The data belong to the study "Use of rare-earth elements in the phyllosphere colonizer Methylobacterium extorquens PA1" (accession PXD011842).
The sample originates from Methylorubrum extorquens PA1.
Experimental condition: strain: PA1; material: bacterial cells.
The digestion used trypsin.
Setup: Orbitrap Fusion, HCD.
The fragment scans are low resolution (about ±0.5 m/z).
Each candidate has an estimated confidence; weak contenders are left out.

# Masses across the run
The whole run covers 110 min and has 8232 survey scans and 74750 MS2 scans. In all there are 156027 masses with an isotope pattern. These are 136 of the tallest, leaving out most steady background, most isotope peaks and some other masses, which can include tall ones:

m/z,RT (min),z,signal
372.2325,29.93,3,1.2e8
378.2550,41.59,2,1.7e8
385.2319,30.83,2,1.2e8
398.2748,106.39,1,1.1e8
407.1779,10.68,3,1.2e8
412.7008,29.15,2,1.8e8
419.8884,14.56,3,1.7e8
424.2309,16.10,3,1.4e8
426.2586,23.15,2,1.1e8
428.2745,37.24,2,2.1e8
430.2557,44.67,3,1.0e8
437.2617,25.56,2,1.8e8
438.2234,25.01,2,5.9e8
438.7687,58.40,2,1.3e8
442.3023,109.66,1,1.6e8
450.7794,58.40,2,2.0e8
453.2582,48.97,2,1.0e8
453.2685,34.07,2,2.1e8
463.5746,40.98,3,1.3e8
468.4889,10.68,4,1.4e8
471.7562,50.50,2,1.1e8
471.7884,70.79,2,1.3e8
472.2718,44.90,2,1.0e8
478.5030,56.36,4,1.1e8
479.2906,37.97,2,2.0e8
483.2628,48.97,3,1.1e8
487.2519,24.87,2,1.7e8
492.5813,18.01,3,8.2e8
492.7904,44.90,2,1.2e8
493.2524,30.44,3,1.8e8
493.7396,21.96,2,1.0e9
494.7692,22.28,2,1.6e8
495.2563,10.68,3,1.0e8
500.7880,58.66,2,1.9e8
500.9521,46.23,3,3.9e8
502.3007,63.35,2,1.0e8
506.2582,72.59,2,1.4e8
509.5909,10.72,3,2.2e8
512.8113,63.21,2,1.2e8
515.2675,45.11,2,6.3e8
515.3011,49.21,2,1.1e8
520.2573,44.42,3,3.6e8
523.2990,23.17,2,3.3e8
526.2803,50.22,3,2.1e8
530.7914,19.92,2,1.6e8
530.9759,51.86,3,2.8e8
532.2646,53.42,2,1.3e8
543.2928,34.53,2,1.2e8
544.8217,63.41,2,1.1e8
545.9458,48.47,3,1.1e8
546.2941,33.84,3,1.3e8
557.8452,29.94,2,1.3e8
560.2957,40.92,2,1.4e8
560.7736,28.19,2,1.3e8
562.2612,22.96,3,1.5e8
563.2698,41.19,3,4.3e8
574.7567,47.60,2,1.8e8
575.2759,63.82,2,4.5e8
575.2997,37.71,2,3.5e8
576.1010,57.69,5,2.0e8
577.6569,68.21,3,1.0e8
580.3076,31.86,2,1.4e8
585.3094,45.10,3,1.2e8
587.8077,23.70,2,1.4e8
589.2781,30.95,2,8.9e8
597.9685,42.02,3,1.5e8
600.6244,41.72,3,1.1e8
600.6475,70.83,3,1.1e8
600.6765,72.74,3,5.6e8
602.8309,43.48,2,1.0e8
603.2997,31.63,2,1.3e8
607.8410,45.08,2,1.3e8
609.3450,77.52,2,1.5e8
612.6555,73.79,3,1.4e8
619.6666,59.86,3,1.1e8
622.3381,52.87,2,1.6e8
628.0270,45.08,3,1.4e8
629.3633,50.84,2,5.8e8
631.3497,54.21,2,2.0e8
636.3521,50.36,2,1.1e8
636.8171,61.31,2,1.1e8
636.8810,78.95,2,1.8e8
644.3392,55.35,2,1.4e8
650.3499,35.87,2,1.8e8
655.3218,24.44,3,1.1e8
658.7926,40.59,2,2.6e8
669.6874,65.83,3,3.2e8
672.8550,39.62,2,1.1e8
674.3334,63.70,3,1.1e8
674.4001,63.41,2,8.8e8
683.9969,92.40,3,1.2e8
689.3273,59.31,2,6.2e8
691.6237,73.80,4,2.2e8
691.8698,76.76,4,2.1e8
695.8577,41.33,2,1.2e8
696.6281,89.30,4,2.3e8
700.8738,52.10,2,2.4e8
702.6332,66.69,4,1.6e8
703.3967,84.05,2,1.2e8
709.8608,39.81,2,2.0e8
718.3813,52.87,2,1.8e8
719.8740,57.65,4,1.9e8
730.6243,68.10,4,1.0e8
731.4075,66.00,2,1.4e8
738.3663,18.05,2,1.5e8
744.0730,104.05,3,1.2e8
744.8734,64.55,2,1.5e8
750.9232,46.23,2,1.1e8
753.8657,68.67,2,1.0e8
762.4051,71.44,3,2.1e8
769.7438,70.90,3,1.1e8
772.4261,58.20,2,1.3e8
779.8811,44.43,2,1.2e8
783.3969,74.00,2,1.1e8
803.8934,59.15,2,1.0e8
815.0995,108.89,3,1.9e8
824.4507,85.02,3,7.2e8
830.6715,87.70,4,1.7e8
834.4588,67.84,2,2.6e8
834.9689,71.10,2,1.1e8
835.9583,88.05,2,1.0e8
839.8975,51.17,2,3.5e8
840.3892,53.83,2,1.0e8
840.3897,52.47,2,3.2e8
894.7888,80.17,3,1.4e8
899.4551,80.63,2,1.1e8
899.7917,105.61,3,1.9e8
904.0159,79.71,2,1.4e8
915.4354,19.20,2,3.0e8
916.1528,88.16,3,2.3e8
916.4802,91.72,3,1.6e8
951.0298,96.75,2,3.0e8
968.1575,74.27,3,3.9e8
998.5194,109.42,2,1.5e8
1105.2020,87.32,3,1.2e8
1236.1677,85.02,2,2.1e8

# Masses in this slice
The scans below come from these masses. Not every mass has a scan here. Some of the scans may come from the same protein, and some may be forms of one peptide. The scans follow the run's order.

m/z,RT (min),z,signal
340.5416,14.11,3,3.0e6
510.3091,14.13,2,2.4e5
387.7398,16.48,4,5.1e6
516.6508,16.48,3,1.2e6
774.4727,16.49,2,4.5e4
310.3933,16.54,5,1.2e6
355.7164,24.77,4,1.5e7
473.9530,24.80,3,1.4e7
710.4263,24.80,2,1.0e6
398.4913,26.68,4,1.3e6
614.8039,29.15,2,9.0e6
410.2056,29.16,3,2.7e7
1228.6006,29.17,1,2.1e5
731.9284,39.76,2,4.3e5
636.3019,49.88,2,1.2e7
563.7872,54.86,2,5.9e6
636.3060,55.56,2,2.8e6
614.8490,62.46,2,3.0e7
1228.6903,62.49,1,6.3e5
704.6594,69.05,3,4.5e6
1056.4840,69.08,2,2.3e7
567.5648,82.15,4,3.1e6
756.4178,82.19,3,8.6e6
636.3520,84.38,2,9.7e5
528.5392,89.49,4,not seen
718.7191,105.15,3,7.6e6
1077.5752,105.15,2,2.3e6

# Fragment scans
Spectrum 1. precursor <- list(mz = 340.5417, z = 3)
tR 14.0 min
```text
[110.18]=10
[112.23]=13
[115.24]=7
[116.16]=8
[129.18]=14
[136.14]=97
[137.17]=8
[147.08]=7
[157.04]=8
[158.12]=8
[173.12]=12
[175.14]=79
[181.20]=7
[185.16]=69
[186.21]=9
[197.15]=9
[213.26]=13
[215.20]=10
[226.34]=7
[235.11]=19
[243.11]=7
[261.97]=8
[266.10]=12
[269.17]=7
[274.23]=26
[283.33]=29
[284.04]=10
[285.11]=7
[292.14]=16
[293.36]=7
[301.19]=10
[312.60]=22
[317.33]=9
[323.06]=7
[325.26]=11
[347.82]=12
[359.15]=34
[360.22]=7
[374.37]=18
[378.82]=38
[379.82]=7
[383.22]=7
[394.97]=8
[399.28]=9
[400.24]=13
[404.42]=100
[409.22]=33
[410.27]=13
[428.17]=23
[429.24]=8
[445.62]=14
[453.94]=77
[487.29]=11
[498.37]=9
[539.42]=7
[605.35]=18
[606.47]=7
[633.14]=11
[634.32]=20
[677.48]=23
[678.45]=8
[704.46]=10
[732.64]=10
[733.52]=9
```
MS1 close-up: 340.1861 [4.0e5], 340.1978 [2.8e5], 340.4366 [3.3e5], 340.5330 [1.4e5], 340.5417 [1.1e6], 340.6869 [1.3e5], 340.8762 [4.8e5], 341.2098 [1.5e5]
Putative peptide: IVIERPHR (almost certain)
Source protein: Small ribosomal subunit protein uS3 (rpsC, A0A1S1P4Z3, Methylorubrum extorquens)
Peak labels:
175.14 → y1+
409.22 → y3+
283.33 → y4++
347.82 → y5++
404.42 → y6++
453.94 → y7++
213.26 → b2+
185.16 → a2+
110.18 → immonium H
410.27 → y3+ isotope

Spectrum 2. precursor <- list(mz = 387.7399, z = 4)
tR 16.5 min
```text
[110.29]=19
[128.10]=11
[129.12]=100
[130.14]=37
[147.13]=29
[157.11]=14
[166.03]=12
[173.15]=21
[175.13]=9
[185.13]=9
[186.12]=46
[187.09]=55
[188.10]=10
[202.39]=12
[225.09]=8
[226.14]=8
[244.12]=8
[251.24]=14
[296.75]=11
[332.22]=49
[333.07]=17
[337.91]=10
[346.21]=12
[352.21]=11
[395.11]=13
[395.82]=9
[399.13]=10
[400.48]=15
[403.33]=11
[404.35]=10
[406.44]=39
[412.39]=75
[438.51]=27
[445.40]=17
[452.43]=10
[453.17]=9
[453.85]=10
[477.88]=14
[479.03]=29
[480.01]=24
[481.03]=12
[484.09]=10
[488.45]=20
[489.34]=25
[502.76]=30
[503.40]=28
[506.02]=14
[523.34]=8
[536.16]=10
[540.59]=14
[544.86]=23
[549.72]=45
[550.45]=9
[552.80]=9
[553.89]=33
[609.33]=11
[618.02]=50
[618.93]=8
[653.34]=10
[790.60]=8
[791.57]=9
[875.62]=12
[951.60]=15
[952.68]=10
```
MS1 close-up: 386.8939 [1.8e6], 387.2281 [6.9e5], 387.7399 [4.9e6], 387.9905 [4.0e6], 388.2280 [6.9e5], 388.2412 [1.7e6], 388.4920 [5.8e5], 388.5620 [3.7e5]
Putative peptide: VTIHSGRPGVVIGKK (almost certain)
Source protein: Small ribosomal subunit protein uS3 (rpsC, A0A1S1P4Z3, Methylorubrum extorquens)
Peak labels:
147.13 → y1+
332.22 → y3+
445.40 → y4+
506.02 → y10++
549.72 → y11++
618.02 → y12++
412.39 → y12+++
502.76 → b10++
406.44 → b12+++
129.12 → y1-H2O+
173.15 → a2+
110.29 → immonium H

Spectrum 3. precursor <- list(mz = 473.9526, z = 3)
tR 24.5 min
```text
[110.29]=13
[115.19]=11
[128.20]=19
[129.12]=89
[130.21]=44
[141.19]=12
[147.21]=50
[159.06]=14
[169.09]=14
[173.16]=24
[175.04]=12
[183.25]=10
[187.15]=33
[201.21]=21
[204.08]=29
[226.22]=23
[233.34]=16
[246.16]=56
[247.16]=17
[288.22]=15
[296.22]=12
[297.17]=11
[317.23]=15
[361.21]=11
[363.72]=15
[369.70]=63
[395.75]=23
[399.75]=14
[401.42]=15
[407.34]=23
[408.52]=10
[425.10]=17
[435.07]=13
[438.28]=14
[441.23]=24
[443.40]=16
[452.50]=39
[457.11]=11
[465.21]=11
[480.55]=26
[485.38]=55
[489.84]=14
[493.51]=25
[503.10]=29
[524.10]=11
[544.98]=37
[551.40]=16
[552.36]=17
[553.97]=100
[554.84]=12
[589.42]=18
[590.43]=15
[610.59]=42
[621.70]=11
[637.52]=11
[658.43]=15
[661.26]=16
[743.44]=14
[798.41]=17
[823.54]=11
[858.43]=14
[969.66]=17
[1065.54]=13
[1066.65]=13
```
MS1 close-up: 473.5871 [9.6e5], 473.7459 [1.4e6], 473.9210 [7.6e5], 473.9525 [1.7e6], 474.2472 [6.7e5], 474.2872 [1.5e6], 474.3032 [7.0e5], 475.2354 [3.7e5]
Against scan 2, this peptide measures about 128.09 Da lighter. The peaks in common include that scan's b10++ and y1+. Moved by the same mass, divided by the ion's charge: that scan's y3+ to 204.08 (y2+ here), y4+ to 317.23 (y3+ here), y11++ to 485.38 (y10++ here), y12++ to 553.97 (y11++ here), y12+++ to 369.70 (y11+++ here).
Putative peptide: VTIHSGRPGVVIGK (almost certain)
Source protein: Small ribosomal subunit protein uS3 (rpsC, A0A1S1P4Z3, Methylorubrum extorquens)
Peak labels:
147.21 → y1+
204.08 → y2+
317.23 → y3+
969.66 → y10+
485.38 → y10++
553.97 → y11++
369.70 → y11+++
610.59 → y12++
661.26 → y13++
201.21 → b2+
226.22 → b4++
425.10 → b8++
503.10 → b10++
552.36 → b11++
637.52 → b13++
129.12 → y1-H2O+
187.15 → y2-NH3+
183.25 → b2-H2O+
296.22 → b3-H2O+
173.16 → a2+
110.29 → immonium H

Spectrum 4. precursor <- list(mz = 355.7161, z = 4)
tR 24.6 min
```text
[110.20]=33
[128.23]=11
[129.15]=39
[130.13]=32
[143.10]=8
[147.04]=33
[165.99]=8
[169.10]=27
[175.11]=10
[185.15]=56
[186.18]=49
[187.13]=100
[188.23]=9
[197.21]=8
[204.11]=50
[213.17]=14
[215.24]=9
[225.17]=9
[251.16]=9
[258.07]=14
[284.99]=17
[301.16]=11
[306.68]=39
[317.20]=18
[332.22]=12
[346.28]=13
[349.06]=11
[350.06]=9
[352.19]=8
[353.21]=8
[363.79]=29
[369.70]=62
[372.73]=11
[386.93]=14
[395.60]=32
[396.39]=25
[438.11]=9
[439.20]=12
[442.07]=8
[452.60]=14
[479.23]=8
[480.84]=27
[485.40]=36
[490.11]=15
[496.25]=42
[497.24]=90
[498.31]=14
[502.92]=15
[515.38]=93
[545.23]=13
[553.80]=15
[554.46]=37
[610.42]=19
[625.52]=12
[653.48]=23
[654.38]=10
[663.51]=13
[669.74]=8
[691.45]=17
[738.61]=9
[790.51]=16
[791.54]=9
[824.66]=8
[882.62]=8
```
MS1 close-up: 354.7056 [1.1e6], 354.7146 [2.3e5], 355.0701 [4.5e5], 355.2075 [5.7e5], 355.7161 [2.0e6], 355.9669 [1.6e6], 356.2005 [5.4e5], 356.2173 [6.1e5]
The same neutral mass as scan 3, in a different charge state and at about the same time. Shared peaks include scan 3's b10++, y1+, y2+, y3+, y10++, y11++, y11+++ and y12++.
Putative peptide: VTIHSGRPGVVIGK (almost certain)
Source protein: Small ribosomal subunit protein uS3 (rpsC, A0A1S1P4Z3, Methylorubrum extorquens)
Peak labels:
147.04 → y1+
204.11 → y2+
317.20 → y3+
515.38 → y5+
882.62 → y9+
442.07 → y9++
485.40 → y10++
553.80 → y11++
369.70 → y11+++
610.42 → y12++
502.92 → b10++
129.15 → y1-H2O+
497.24 → y5-H2O+
110.20 → immonium H
498.31 → y5-H2O+ isotope

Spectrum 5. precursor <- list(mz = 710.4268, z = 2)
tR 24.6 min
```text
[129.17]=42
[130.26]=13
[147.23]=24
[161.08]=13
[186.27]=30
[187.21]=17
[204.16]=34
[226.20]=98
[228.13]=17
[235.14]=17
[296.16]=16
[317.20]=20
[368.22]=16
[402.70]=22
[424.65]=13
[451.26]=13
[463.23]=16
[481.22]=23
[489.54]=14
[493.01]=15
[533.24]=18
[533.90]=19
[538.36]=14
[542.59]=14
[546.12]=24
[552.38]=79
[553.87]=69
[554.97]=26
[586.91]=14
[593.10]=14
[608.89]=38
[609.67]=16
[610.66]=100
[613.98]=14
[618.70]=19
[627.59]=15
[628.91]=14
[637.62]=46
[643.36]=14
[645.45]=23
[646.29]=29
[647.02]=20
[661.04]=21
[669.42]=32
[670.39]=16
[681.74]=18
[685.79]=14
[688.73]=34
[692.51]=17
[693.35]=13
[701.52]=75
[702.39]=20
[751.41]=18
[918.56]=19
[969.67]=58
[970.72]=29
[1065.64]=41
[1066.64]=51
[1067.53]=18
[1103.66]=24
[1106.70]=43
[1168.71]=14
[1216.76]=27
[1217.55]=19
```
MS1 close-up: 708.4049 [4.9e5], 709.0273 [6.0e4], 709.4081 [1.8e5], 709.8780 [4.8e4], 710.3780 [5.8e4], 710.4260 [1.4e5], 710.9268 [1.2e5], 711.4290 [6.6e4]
Same neutral mass as scan 3, at another charge and at about the same time. The peaks in common include that scan's b13++, y1+, y2+, y3+, y10+, y11++, y12++ and y13++.
Putative peptide: VTIHSGRPGVVIGK (almost certain)
Source protein: Small ribosomal subunit protein uS3 (rpsC, A0A1S1P4Z3, Methylorubrum extorquens)
Peak labels:
147.23 → y1+
204.16 → y2+
317.20 → y3+
669.42 → y7+
969.67 → y10+
1106.70 → y11+
553.87 → y11++
610.66 → y12++
661.04 → y13++
451.26 → b4+
538.36 → b5+
751.41 → b7+
1103.66 → b11+
552.38 → b11++
1216.76 → b12+
608.89 → b12++
637.62 → b13++
129.17 → y1-H2O+
296.16 → b3-H2O+
701.52 → p-H2O++
670.39 → y7+ isotope
970.72 → y10+ isotope

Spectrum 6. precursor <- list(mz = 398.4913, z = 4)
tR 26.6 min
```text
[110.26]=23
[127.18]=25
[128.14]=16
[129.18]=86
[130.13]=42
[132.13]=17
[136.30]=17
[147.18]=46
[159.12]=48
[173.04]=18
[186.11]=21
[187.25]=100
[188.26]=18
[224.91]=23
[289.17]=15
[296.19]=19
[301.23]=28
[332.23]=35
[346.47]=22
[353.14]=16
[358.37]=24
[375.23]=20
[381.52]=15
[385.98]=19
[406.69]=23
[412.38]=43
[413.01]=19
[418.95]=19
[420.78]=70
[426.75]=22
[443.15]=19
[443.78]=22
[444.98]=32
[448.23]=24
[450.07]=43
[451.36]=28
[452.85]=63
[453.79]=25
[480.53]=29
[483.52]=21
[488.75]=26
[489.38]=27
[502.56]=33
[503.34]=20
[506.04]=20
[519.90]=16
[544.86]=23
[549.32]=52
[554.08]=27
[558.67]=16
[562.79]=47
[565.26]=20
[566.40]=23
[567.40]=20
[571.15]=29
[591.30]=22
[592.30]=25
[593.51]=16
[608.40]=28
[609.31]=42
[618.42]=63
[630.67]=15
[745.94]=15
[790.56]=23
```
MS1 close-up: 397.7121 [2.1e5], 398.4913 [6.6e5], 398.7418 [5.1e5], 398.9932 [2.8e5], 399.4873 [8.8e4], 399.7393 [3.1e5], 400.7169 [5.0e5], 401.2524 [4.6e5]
Relative to scan 2, the neutral mass is about 43.01 Da heavier. Shared peaks include that scan's y1+. Shifted by that mass, divided by the ion's charge: scan 2's y3+ to 375.23, y11++ to 571.15.
Putative peptide: VTIHSGRPGVVIGK(+43.01)K (about even) / (+43.01)-VTIHSGRPGVVIGKK (less likely)
Source protein: Small ribosomal subunit protein uS3 (rpsC, A0A1S1P4Z3, Methylorubrum extorquens), if the peptide is right
Peak labels for the first candidate:
147.18 → y1+
375.23 → y3+
420.78 → y8++
571.15 → y11++
451.36 → b4+
609.31 → b12++
129.18 → y1-H2O+
301.23 → y2-NH3+
296.19 → b3-H2O+
110.26 → immonium H

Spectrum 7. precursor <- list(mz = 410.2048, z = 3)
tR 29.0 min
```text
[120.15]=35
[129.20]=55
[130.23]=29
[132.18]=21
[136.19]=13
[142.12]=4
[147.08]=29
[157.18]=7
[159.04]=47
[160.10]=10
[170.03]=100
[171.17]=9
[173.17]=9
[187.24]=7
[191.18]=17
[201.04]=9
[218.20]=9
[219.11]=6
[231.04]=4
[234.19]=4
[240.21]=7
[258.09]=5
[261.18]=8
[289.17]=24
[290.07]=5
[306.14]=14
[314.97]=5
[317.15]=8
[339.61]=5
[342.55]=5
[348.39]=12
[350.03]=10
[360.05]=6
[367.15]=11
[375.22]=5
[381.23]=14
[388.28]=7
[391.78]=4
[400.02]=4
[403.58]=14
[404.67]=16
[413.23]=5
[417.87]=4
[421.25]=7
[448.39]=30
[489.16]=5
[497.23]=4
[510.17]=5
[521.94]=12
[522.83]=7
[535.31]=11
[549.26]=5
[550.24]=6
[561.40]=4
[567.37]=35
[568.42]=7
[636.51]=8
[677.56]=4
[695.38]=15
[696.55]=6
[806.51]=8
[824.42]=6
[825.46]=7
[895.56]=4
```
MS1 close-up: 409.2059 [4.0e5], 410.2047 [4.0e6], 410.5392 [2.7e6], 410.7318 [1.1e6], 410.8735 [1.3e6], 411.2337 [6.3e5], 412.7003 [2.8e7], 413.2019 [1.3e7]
Putative peptide: WFAEKGEYAK (almost certain)
Source protein: Small ribosomal subunit protein uS3 (rpsC, A0A1S1P4Z3, Methylorubrum extorquens)
Peak labels:
147.08 → y1+
218.20 → y2+
381.23 → y3+
191.18 → y3++
510.17 → y4+
567.37 → y5+
695.38 → y6+
348.39 → y6++
824.42 → y7+
895.56 → y8+
448.39 → y8++
521.94 → y9++
129.20 → y1-H2O+
201.04 → y2-NH3+
549.26 → y5-H2O+
550.24 → y5-NH3+
306.14 → a2+
120.15 → immonium F
136.19 → immonium Y
159.04 → immonium W
568.42 → y5+ isotope
696.55 → y6+ isotope

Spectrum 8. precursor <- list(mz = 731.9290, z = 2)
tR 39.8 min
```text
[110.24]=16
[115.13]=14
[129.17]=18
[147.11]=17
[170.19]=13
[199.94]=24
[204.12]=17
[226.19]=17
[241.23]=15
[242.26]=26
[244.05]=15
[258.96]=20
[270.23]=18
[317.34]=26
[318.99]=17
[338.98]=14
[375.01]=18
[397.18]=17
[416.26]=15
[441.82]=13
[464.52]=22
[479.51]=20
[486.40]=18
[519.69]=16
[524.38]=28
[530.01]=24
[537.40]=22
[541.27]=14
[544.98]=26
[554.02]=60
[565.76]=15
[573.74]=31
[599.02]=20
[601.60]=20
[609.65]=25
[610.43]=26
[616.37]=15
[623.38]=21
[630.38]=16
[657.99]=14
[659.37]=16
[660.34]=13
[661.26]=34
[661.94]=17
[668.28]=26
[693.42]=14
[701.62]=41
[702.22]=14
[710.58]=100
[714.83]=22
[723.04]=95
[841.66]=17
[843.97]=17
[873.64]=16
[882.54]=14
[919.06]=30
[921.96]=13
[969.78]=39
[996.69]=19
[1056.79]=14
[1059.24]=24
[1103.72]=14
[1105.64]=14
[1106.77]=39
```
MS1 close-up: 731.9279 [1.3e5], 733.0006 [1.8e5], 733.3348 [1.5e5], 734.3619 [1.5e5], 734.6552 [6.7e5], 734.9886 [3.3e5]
Against scan 5, this peptide measures about 43.00 Da heavier. The peaks in common include that scan's y1+, y2+, y3+, y10+, y11+, y11++ and y13++.
Putative peptide: (+43.01)-VTIHSGRPGVVIGK (more likely than not)
Source protein: Small ribosomal subunit protein uS3 (rpsC, A0A1S1P4Z3, Methylorubrum extorquens), if the peptide is right
Peak labels:
147.11 → y1+
204.12 → y2+
317.34 → y3+
416.26 → y4+
882.54 → y9+
969.78 → y10+
1106.77 → y11+
554.02 → y11++
661.26 → y13++
244.05 → b2+
129.17 → y1-H2O+
226.19 → b2-H2O+
873.64 → b8-H2O+
115.13 → a1+
610.43 → a6+ or y12++
723.04 → p-H2O++
110.24 → immonium H

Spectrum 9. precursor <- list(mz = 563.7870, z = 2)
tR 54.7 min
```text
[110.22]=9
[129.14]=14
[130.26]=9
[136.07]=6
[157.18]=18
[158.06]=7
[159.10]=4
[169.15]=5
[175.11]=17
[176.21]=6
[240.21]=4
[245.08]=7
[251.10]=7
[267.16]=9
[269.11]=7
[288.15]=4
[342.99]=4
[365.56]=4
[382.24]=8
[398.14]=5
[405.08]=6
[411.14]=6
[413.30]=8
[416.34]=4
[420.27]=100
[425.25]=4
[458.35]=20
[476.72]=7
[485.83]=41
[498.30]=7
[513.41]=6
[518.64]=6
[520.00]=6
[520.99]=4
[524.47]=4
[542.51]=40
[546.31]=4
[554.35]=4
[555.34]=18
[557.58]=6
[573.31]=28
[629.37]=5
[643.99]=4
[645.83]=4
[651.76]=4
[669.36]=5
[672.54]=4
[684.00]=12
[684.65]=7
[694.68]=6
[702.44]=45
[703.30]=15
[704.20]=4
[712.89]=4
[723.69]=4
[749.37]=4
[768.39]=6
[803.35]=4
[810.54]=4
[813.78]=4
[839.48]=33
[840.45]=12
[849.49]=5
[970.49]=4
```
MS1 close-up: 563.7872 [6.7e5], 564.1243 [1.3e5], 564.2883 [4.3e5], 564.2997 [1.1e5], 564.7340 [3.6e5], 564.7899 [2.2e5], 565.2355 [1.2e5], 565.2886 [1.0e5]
Putative peptide: (+43.01)-LMHEDVAIR (highly likely)
Source protein: Small ribosomal subunit protein uS3 (rpsC, A0A1S1P4Z3, Methylorubrum extorquens)
Peak labels:
175.11 → y1+
458.35 → y4+
573.31 → y5+
702.44 → y6+
839.48 → y7+
970.49 → y8+
485.83 → y8++
157.18 → b1+
425.25 → b3+
554.35 → b4+
669.36 → b5+
768.39 → b6+
129.14 → a1+
420.27 → y7++ or b7++
110.22 → immonium H
703.30 → y6+ isotope
840.45 → y7+ isotope

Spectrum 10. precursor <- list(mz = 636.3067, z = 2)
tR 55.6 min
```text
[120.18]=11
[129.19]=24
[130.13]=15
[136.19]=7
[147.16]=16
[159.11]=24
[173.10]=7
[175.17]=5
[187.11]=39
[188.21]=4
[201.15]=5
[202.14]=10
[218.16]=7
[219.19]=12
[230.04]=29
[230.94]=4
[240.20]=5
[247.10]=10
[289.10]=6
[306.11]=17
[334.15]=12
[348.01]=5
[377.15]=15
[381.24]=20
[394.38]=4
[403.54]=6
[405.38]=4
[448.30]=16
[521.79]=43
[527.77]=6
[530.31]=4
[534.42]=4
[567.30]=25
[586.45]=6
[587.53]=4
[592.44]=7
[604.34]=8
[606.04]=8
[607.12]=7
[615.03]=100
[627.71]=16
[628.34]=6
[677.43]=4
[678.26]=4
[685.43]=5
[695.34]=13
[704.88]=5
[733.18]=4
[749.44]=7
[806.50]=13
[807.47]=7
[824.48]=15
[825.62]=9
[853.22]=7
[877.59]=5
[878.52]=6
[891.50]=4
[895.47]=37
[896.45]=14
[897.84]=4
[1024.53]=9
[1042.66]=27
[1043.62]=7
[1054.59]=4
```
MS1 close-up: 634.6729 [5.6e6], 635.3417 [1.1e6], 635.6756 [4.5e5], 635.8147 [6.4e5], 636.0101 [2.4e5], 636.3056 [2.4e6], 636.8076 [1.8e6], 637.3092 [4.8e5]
Compared with scan 7, this peptide measures about 43.01 Da heavier. The peaks in common include scan 7's y1+, y2+, y3+, y5+, y6+, y7+, y8+ and y9++.
Putative peptide: (+43.01)-WFAEKGEYAK (highly likely)
Source protein: Small ribosomal subunit protein uS3 (rpsC, A0A1S1P4Z3, Methylorubrum extorquens)
Peak labels:
147.16 → y1+
218.16 → y2+
381.24 → y3+
567.30 → y5+
695.34 → y6+
824.48 → y7+
895.47 → y8+
1042.66 → y9+
521.79 → y9++
230.04 → b1+
377.15 → b2+
891.50 → b7+
1054.59 → b8+
129.19 → y1-H2O+
201.15 → y2-NH3+
806.50 → y7-H2O+
878.52 → y8-NH3+
1024.53 → y9-H2O+
202.14 → a1+
448.30 → b3+ or y8++
120.18 → immonium F
136.19 → immonium Y
159.11 → immonium W
825.62 → y7+ isotope
896.45 → y8+ isotope
1043.62 → y9+ isotope

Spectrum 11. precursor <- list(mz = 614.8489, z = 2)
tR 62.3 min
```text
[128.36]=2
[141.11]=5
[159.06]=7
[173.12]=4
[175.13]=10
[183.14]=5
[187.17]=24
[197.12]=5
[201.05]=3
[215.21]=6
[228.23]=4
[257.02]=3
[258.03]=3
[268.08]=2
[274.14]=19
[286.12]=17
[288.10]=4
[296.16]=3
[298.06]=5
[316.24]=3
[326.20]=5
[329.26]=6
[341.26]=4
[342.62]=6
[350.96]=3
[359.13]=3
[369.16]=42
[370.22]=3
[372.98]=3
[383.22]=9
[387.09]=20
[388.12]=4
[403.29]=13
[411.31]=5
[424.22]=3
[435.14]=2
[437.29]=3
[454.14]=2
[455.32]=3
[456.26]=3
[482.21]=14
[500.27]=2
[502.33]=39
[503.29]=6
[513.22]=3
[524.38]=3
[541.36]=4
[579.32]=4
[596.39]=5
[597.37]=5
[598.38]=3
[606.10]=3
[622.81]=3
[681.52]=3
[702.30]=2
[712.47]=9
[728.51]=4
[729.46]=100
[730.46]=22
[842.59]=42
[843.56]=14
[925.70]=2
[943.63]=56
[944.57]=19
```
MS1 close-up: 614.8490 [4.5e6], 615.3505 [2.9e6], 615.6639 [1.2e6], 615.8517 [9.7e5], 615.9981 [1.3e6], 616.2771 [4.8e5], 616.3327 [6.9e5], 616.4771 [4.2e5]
Putative peptide: ADVTINIVEVR (almost certain)
Source protein: Small ribosomal subunit protein uS3 (rpsC, A0A1S1P4Z3, Methylorubrum extorquens)
Peak labels:
175.13 → y1+
274.14 → y2+
403.29 → y3+
502.33 → y4+
729.46 → y6+
842.59 → y7+
943.63 → y8+
579.32 → y10++
187.17 → b2+
286.12 → b3+
387.09 → b4+
500.27 → b5+
712.47 → y6-NH3+
268.08 → b3-H2O+
369.16 → b4-H2O+
482.21 → b5-H2O+
596.39 → b6-H2O+
159.06 → a2+
359.13 → a4+
388.12 → b4+ isotope
503.29 → y4+ isotope
730.46 → y6+ isotope
843.56 → y7+ isotope
944.57 → y8+ isotope

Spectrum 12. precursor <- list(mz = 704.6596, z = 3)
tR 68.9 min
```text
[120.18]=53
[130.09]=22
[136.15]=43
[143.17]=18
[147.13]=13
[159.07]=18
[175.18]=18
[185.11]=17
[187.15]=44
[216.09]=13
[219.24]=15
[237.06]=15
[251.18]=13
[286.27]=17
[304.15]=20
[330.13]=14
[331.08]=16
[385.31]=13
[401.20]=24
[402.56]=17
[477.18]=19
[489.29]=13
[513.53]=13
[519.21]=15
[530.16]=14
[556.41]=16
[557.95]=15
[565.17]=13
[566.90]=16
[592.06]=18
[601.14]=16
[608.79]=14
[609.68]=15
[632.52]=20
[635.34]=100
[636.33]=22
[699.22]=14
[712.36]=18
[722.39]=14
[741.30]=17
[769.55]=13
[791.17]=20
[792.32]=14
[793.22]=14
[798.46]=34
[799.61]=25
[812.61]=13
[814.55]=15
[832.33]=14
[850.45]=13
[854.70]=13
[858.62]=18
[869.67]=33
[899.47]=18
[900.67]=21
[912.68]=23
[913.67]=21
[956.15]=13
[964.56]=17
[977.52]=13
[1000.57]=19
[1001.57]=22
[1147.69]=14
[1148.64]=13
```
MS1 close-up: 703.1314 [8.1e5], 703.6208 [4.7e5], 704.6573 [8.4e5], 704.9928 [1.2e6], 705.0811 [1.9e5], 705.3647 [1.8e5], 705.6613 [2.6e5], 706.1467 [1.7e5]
Putative peptide: ADVDYGTATAFTTYGTC(+57.02)GIK (almost certain)
Source protein: Small ribosomal subunit protein uS3 (rpsC, A0A1S1P4Z3, Methylorubrum extorquens)
Peak labels:
147.13 → y1+
477.18 → y4+
635.34 → y6+
798.46 → y7+
899.47 → y8+
1000.57 → y9+
1147.69 → y10+
187.15 → b2+
286.27 → b3+
401.20 → b4+
722.39 → b7+
130.09 → y1-NH3+
159.07 → a2+
120.18 → immonium F
136.15 → immonium Y
636.33 → y6+ isotope

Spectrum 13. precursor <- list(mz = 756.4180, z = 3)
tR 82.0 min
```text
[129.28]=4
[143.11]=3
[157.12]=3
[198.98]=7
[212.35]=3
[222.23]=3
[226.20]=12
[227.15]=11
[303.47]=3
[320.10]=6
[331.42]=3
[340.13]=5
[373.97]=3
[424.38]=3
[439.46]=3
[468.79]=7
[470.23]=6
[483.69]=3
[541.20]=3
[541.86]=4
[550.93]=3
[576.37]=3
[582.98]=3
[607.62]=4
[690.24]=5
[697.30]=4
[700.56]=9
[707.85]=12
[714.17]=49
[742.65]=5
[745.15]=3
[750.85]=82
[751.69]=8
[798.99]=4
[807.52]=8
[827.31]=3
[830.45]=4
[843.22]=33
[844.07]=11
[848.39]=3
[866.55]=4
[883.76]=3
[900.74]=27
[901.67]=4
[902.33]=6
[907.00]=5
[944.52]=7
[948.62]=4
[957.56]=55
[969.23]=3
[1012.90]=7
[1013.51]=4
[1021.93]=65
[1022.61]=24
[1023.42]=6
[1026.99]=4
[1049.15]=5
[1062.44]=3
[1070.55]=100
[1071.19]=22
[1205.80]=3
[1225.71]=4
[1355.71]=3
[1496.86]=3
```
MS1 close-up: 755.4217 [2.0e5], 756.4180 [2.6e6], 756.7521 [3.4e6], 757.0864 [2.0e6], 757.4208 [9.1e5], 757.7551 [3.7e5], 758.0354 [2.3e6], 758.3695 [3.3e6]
Putative peptide: KPEIDATLVAESIAQQLERR (almost certain)
Source protein: Small ribosomal subunit protein uS3 (rpsC, A0A1S1P4Z3, Methylorubrum extorquens)
Peak labels:
1013.51 → y8+
550.93 → y9++
700.56 → y12++
807.52 → y14++
843.22 → y15++
1021.93 → y18++
1070.55 → y19++
714.17 → y19+++
226.20 → b2+
969.23 → b18++
707.85 → y19-H2O+++
900.74 → y16++ or y7+
750.85 → p-H2O+++

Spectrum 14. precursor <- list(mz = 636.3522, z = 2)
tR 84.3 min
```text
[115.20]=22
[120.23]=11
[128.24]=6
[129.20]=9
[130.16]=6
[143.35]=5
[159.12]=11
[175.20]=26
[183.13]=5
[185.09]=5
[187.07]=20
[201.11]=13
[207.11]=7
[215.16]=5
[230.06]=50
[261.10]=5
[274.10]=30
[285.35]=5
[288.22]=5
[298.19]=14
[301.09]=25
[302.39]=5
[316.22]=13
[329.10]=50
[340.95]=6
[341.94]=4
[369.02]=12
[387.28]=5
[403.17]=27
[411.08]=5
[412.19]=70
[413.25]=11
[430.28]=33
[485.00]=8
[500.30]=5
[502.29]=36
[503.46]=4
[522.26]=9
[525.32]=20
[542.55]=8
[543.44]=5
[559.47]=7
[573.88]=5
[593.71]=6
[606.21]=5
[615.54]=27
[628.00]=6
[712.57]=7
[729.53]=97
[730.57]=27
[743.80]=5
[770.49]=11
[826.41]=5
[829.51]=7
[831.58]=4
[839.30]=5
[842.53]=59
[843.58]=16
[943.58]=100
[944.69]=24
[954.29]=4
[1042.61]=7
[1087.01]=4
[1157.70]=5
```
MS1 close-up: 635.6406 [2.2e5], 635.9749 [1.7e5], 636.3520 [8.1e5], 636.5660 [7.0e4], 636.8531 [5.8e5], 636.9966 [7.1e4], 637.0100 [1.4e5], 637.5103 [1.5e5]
Against scan 11, the neutral mass is about 43.01 Da heavier. Shared peaks include scan 11's y1+, y2+, y3+, y4+, y6+, y7+ and y8+. Moved by the same mass: scan 11's b2+ to 230.06, b3+ to 329.10, b4+ to 430.28.
Putative peptide: (+43.01)-ADVTINIVEVR (highly likely)
Source protein: Small ribosomal subunit protein uS3 (rpsC, A0A1S1P4Z3, Methylorubrum extorquens)
Peak labels:
175.20 → y1+
274.10 → y2+
403.17 → y3+
502.29 → y4+
615.54 → y5+
729.53 → y6+
842.53 → y7+
943.58 → y8+
1042.61 → y9+
522.26 → y9++
1157.70 → y10+
115.20 → b1+
230.06 → b2+
329.10 → b3+
430.28 → b4+
770.49 → b7+
412.19 → b4-H2O+
525.32 → b5-H2O+
301.09 → a3+
413.25 → b4-H2O+ isotope
503.46 → y4+ isotope
730.57 → y6+ isotope
843.58 → y7+ isotope
944.69 → y8+ isotope

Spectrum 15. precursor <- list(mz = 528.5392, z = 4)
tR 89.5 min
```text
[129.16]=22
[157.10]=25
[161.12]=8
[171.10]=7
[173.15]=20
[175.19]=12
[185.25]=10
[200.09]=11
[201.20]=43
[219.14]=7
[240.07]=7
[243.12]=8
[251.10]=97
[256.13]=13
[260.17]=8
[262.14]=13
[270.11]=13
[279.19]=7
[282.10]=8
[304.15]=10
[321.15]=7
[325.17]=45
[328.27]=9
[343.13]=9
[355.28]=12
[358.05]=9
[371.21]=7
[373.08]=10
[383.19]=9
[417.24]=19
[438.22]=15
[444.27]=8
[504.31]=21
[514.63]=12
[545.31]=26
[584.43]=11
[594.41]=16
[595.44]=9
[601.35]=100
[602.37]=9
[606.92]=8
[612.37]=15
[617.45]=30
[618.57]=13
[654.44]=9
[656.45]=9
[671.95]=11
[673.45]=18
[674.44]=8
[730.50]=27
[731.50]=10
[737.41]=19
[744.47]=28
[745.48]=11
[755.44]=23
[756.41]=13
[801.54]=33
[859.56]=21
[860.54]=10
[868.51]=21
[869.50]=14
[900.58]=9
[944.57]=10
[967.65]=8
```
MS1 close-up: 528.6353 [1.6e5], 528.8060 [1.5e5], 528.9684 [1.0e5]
Putative peptide: KPEIDATLVAESIAQQLER (almost certain)
Source protein: Small ribosomal subunit protein uS3 (rpsC, A0A1S1P4Z3, Methylorubrum extorquens)
Peak labels:
175.19 → y1+
304.15 → y2+
417.24 → y3+
545.31 → y4+
673.45 → y5+
744.47 → y6+
944.57 → y8+
355.28 → b3+
654.44 → b6+
755.44 → b7+
868.51 → b8+
967.65 → b9+
584.43 → b11++
157.10 → y1-H2O+
737.41 → b7-H2O+
674.44 → y5+ isotope
745.48 → y6+ isotope
756.41 → b7+ isotope
869.50 → b8+ isotope

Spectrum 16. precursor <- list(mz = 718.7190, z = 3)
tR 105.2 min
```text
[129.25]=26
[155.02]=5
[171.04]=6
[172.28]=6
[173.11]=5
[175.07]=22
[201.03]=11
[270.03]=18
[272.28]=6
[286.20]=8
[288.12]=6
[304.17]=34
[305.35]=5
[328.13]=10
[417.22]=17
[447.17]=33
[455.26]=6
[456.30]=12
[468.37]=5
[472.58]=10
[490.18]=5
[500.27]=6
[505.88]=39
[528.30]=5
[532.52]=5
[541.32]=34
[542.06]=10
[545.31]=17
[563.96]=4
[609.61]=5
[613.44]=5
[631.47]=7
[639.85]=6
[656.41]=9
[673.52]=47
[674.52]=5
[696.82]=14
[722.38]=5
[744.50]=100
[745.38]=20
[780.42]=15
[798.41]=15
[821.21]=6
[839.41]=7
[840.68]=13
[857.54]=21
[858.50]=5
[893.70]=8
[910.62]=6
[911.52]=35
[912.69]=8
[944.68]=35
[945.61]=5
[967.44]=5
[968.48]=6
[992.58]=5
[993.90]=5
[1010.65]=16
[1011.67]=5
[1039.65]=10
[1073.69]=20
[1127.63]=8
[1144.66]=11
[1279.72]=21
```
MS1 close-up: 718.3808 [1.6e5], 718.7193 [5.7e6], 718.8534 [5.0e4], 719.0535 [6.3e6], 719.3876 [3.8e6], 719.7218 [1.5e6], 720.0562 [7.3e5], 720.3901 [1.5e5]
Putative peptide: (+43.01)-KPEIDATLVAESIAQQLER (about even)
Source protein: Small ribosomal subunit protein uS3 (rpsC, A0A1S1P4Z3, Methylorubrum extorquens), if the peptide is right
Peak labels:
175.07 → y1+
304.17 → y2+
417.22 → y3+
545.31 → y4+
673.52 → y5+
744.50 → y6+
857.54 → y7+
944.68 → y8+
1073.69 → y9+
1144.66 → y10+
172.28 → b1+
798.41 → b7+
911.52 → b8+
456.30 → b8++
1010.65 → b9+
505.88 → b9++
541.32 → b10++
286.20 → y2-H2O+
656.41 → y5-NH3+
1127.63 → y10-NH3+
563.96 → y10-H2O++
613.44 → y11-H2O++
780.42 → b7-H2O+
532.52 → b10-H2O++
1279.72 → b12-H2O+
674.52 → y5+ isotope
745.38 → y6+ isotope
858.50 → y7+ isotope
912.69 → b8+ isotope
945.61 → y8+ isotope
1011.67 → b9+ isotope

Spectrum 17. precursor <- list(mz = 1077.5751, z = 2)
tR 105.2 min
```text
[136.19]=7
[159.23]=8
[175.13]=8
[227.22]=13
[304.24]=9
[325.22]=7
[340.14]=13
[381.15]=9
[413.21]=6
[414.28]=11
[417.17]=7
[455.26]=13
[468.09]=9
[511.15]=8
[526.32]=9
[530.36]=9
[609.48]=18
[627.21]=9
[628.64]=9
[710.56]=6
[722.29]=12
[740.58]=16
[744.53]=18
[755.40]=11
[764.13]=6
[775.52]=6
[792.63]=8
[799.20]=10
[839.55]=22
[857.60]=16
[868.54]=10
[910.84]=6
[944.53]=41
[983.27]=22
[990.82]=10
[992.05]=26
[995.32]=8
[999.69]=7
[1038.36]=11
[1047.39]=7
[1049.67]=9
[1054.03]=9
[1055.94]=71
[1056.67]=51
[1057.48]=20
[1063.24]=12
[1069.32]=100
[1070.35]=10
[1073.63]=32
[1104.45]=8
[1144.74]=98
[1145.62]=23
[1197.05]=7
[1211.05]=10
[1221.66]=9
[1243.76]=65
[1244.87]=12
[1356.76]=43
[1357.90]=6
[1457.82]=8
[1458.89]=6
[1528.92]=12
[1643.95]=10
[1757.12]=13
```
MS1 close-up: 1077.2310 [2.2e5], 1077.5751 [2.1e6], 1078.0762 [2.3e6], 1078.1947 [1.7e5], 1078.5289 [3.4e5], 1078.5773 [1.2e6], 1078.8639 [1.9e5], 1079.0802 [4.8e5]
Relative to scan 15, this peptide measures about 43.01 Da heavier. Shared peaks include scan 15's y1+, y2+, y3+, y6+ and y8+.
Putative peptide: (+43.01)-KPEIDATLVAESIAQQLER (about even) / K(+43.01)PEIDATLVAESIAQQLER (less likely)
Source protein: Small ribosomal subunit protein uS3 (rpsC, A0A1S1P4Z3, Methylorubrum extorquens)
Peak labels for the first candidate:
175.13 → y1+
304.24 → y2+
417.17 → y3+
744.53 → y6+
857.60 → y7+
944.53 → y8+
1073.63 → y9+
1144.74 → y10+
1243.76 → y11+
1356.76 → y12+
1457.82 → y13+
1528.92 → y14+
1643.95 → y15+
1757.12 → y16+
992.05 → y18++
990.82 → b18++
839.55 → y7-H2O+
1056.67 → y9-NH3+
983.27 → y18-H2O++
381.15 → b3-NH3+
609.48 → b5-NH3+
1057.48 → y9-NH3+ isotope
1145.62 → y10+ isotope
1244.87 → y11+ isotope
1357.90 → y12+ isotope
1458.89 → y13+ isotope

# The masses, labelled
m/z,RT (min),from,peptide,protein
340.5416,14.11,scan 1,IVIERPHR,rpsC
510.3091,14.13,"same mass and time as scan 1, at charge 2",IVIERPHR,rpsC
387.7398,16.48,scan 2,VTIHSGRPGVVIGKK,rpsC
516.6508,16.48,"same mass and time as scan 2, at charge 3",VTIHSGRPGVVIGKK,rpsC
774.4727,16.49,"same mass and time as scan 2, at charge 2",VTIHSGRPGVVIGKK,rpsC
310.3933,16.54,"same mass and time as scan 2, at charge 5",VTIHSGRPGVVIGKK,rpsC
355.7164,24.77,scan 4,VTIHSGRPGVVIGK,rpsC
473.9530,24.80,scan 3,VTIHSGRPGVVIGK,rpsC
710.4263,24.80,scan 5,VTIHSGRPGVVIGK,rpsC
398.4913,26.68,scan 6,VTIHSGRPGVVIGK(+43.01)K (uncertain),"rpsC, if the peptide is right"
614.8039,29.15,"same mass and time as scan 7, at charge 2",WFAEKGEYAK,rpsC
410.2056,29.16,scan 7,WFAEKGEYAK,rpsC
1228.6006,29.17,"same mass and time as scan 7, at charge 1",WFAEKGEYAK,rpsC
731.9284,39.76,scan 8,(+43.01)-VTIHSGRPGVVIGK (uncertain),"rpsC, if the peptide is right"
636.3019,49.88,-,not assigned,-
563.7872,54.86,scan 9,(+43.01)-LMHEDVAIR,rpsC
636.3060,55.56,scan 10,(+43.01)-WFAEKGEYAK,rpsC
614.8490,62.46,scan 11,ADVTINIVEVR,rpsC
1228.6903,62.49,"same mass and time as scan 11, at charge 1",ADVTINIVEVR,rpsC
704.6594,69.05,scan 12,ADVDYGTATAFTTYGTC(+57.02)GIK,rpsC
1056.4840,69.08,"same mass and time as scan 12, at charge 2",ADVDYGTATAFTTYGTC(+57.02)GIK,rpsC
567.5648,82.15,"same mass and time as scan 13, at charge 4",KPEIDATLVAESIAQQLERR,rpsC
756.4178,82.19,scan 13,KPEIDATLVAESIAQQLERR,rpsC
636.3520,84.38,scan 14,(+43.01)-ADVTINIVEVR,rpsC
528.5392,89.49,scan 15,KPEIDATLVAESIAQQLER,rpsC
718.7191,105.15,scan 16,(+43.01)-KPEIDATLVAESIAQQLER (only a guess),"rpsC, if the peptide is right"
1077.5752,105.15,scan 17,(+43.01)-KPEIDATLVAESIAQQLER (site uncertain),rpsC

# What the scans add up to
- Scans 1, 2, 3, 4, 5, 7, 9, 10, 11, 12, 13, 14, 15 and 17: 9 peptides of Small ribosomal subunit protein uS3 (rpsC, A0A1S1P4Z3, Methylorubrum extorquens). These scans cover residues 22-40, 55-62, 66-80, 97-127 and 180-199 of its 248 residues. Scans 6, 8 and 16 may belong here too.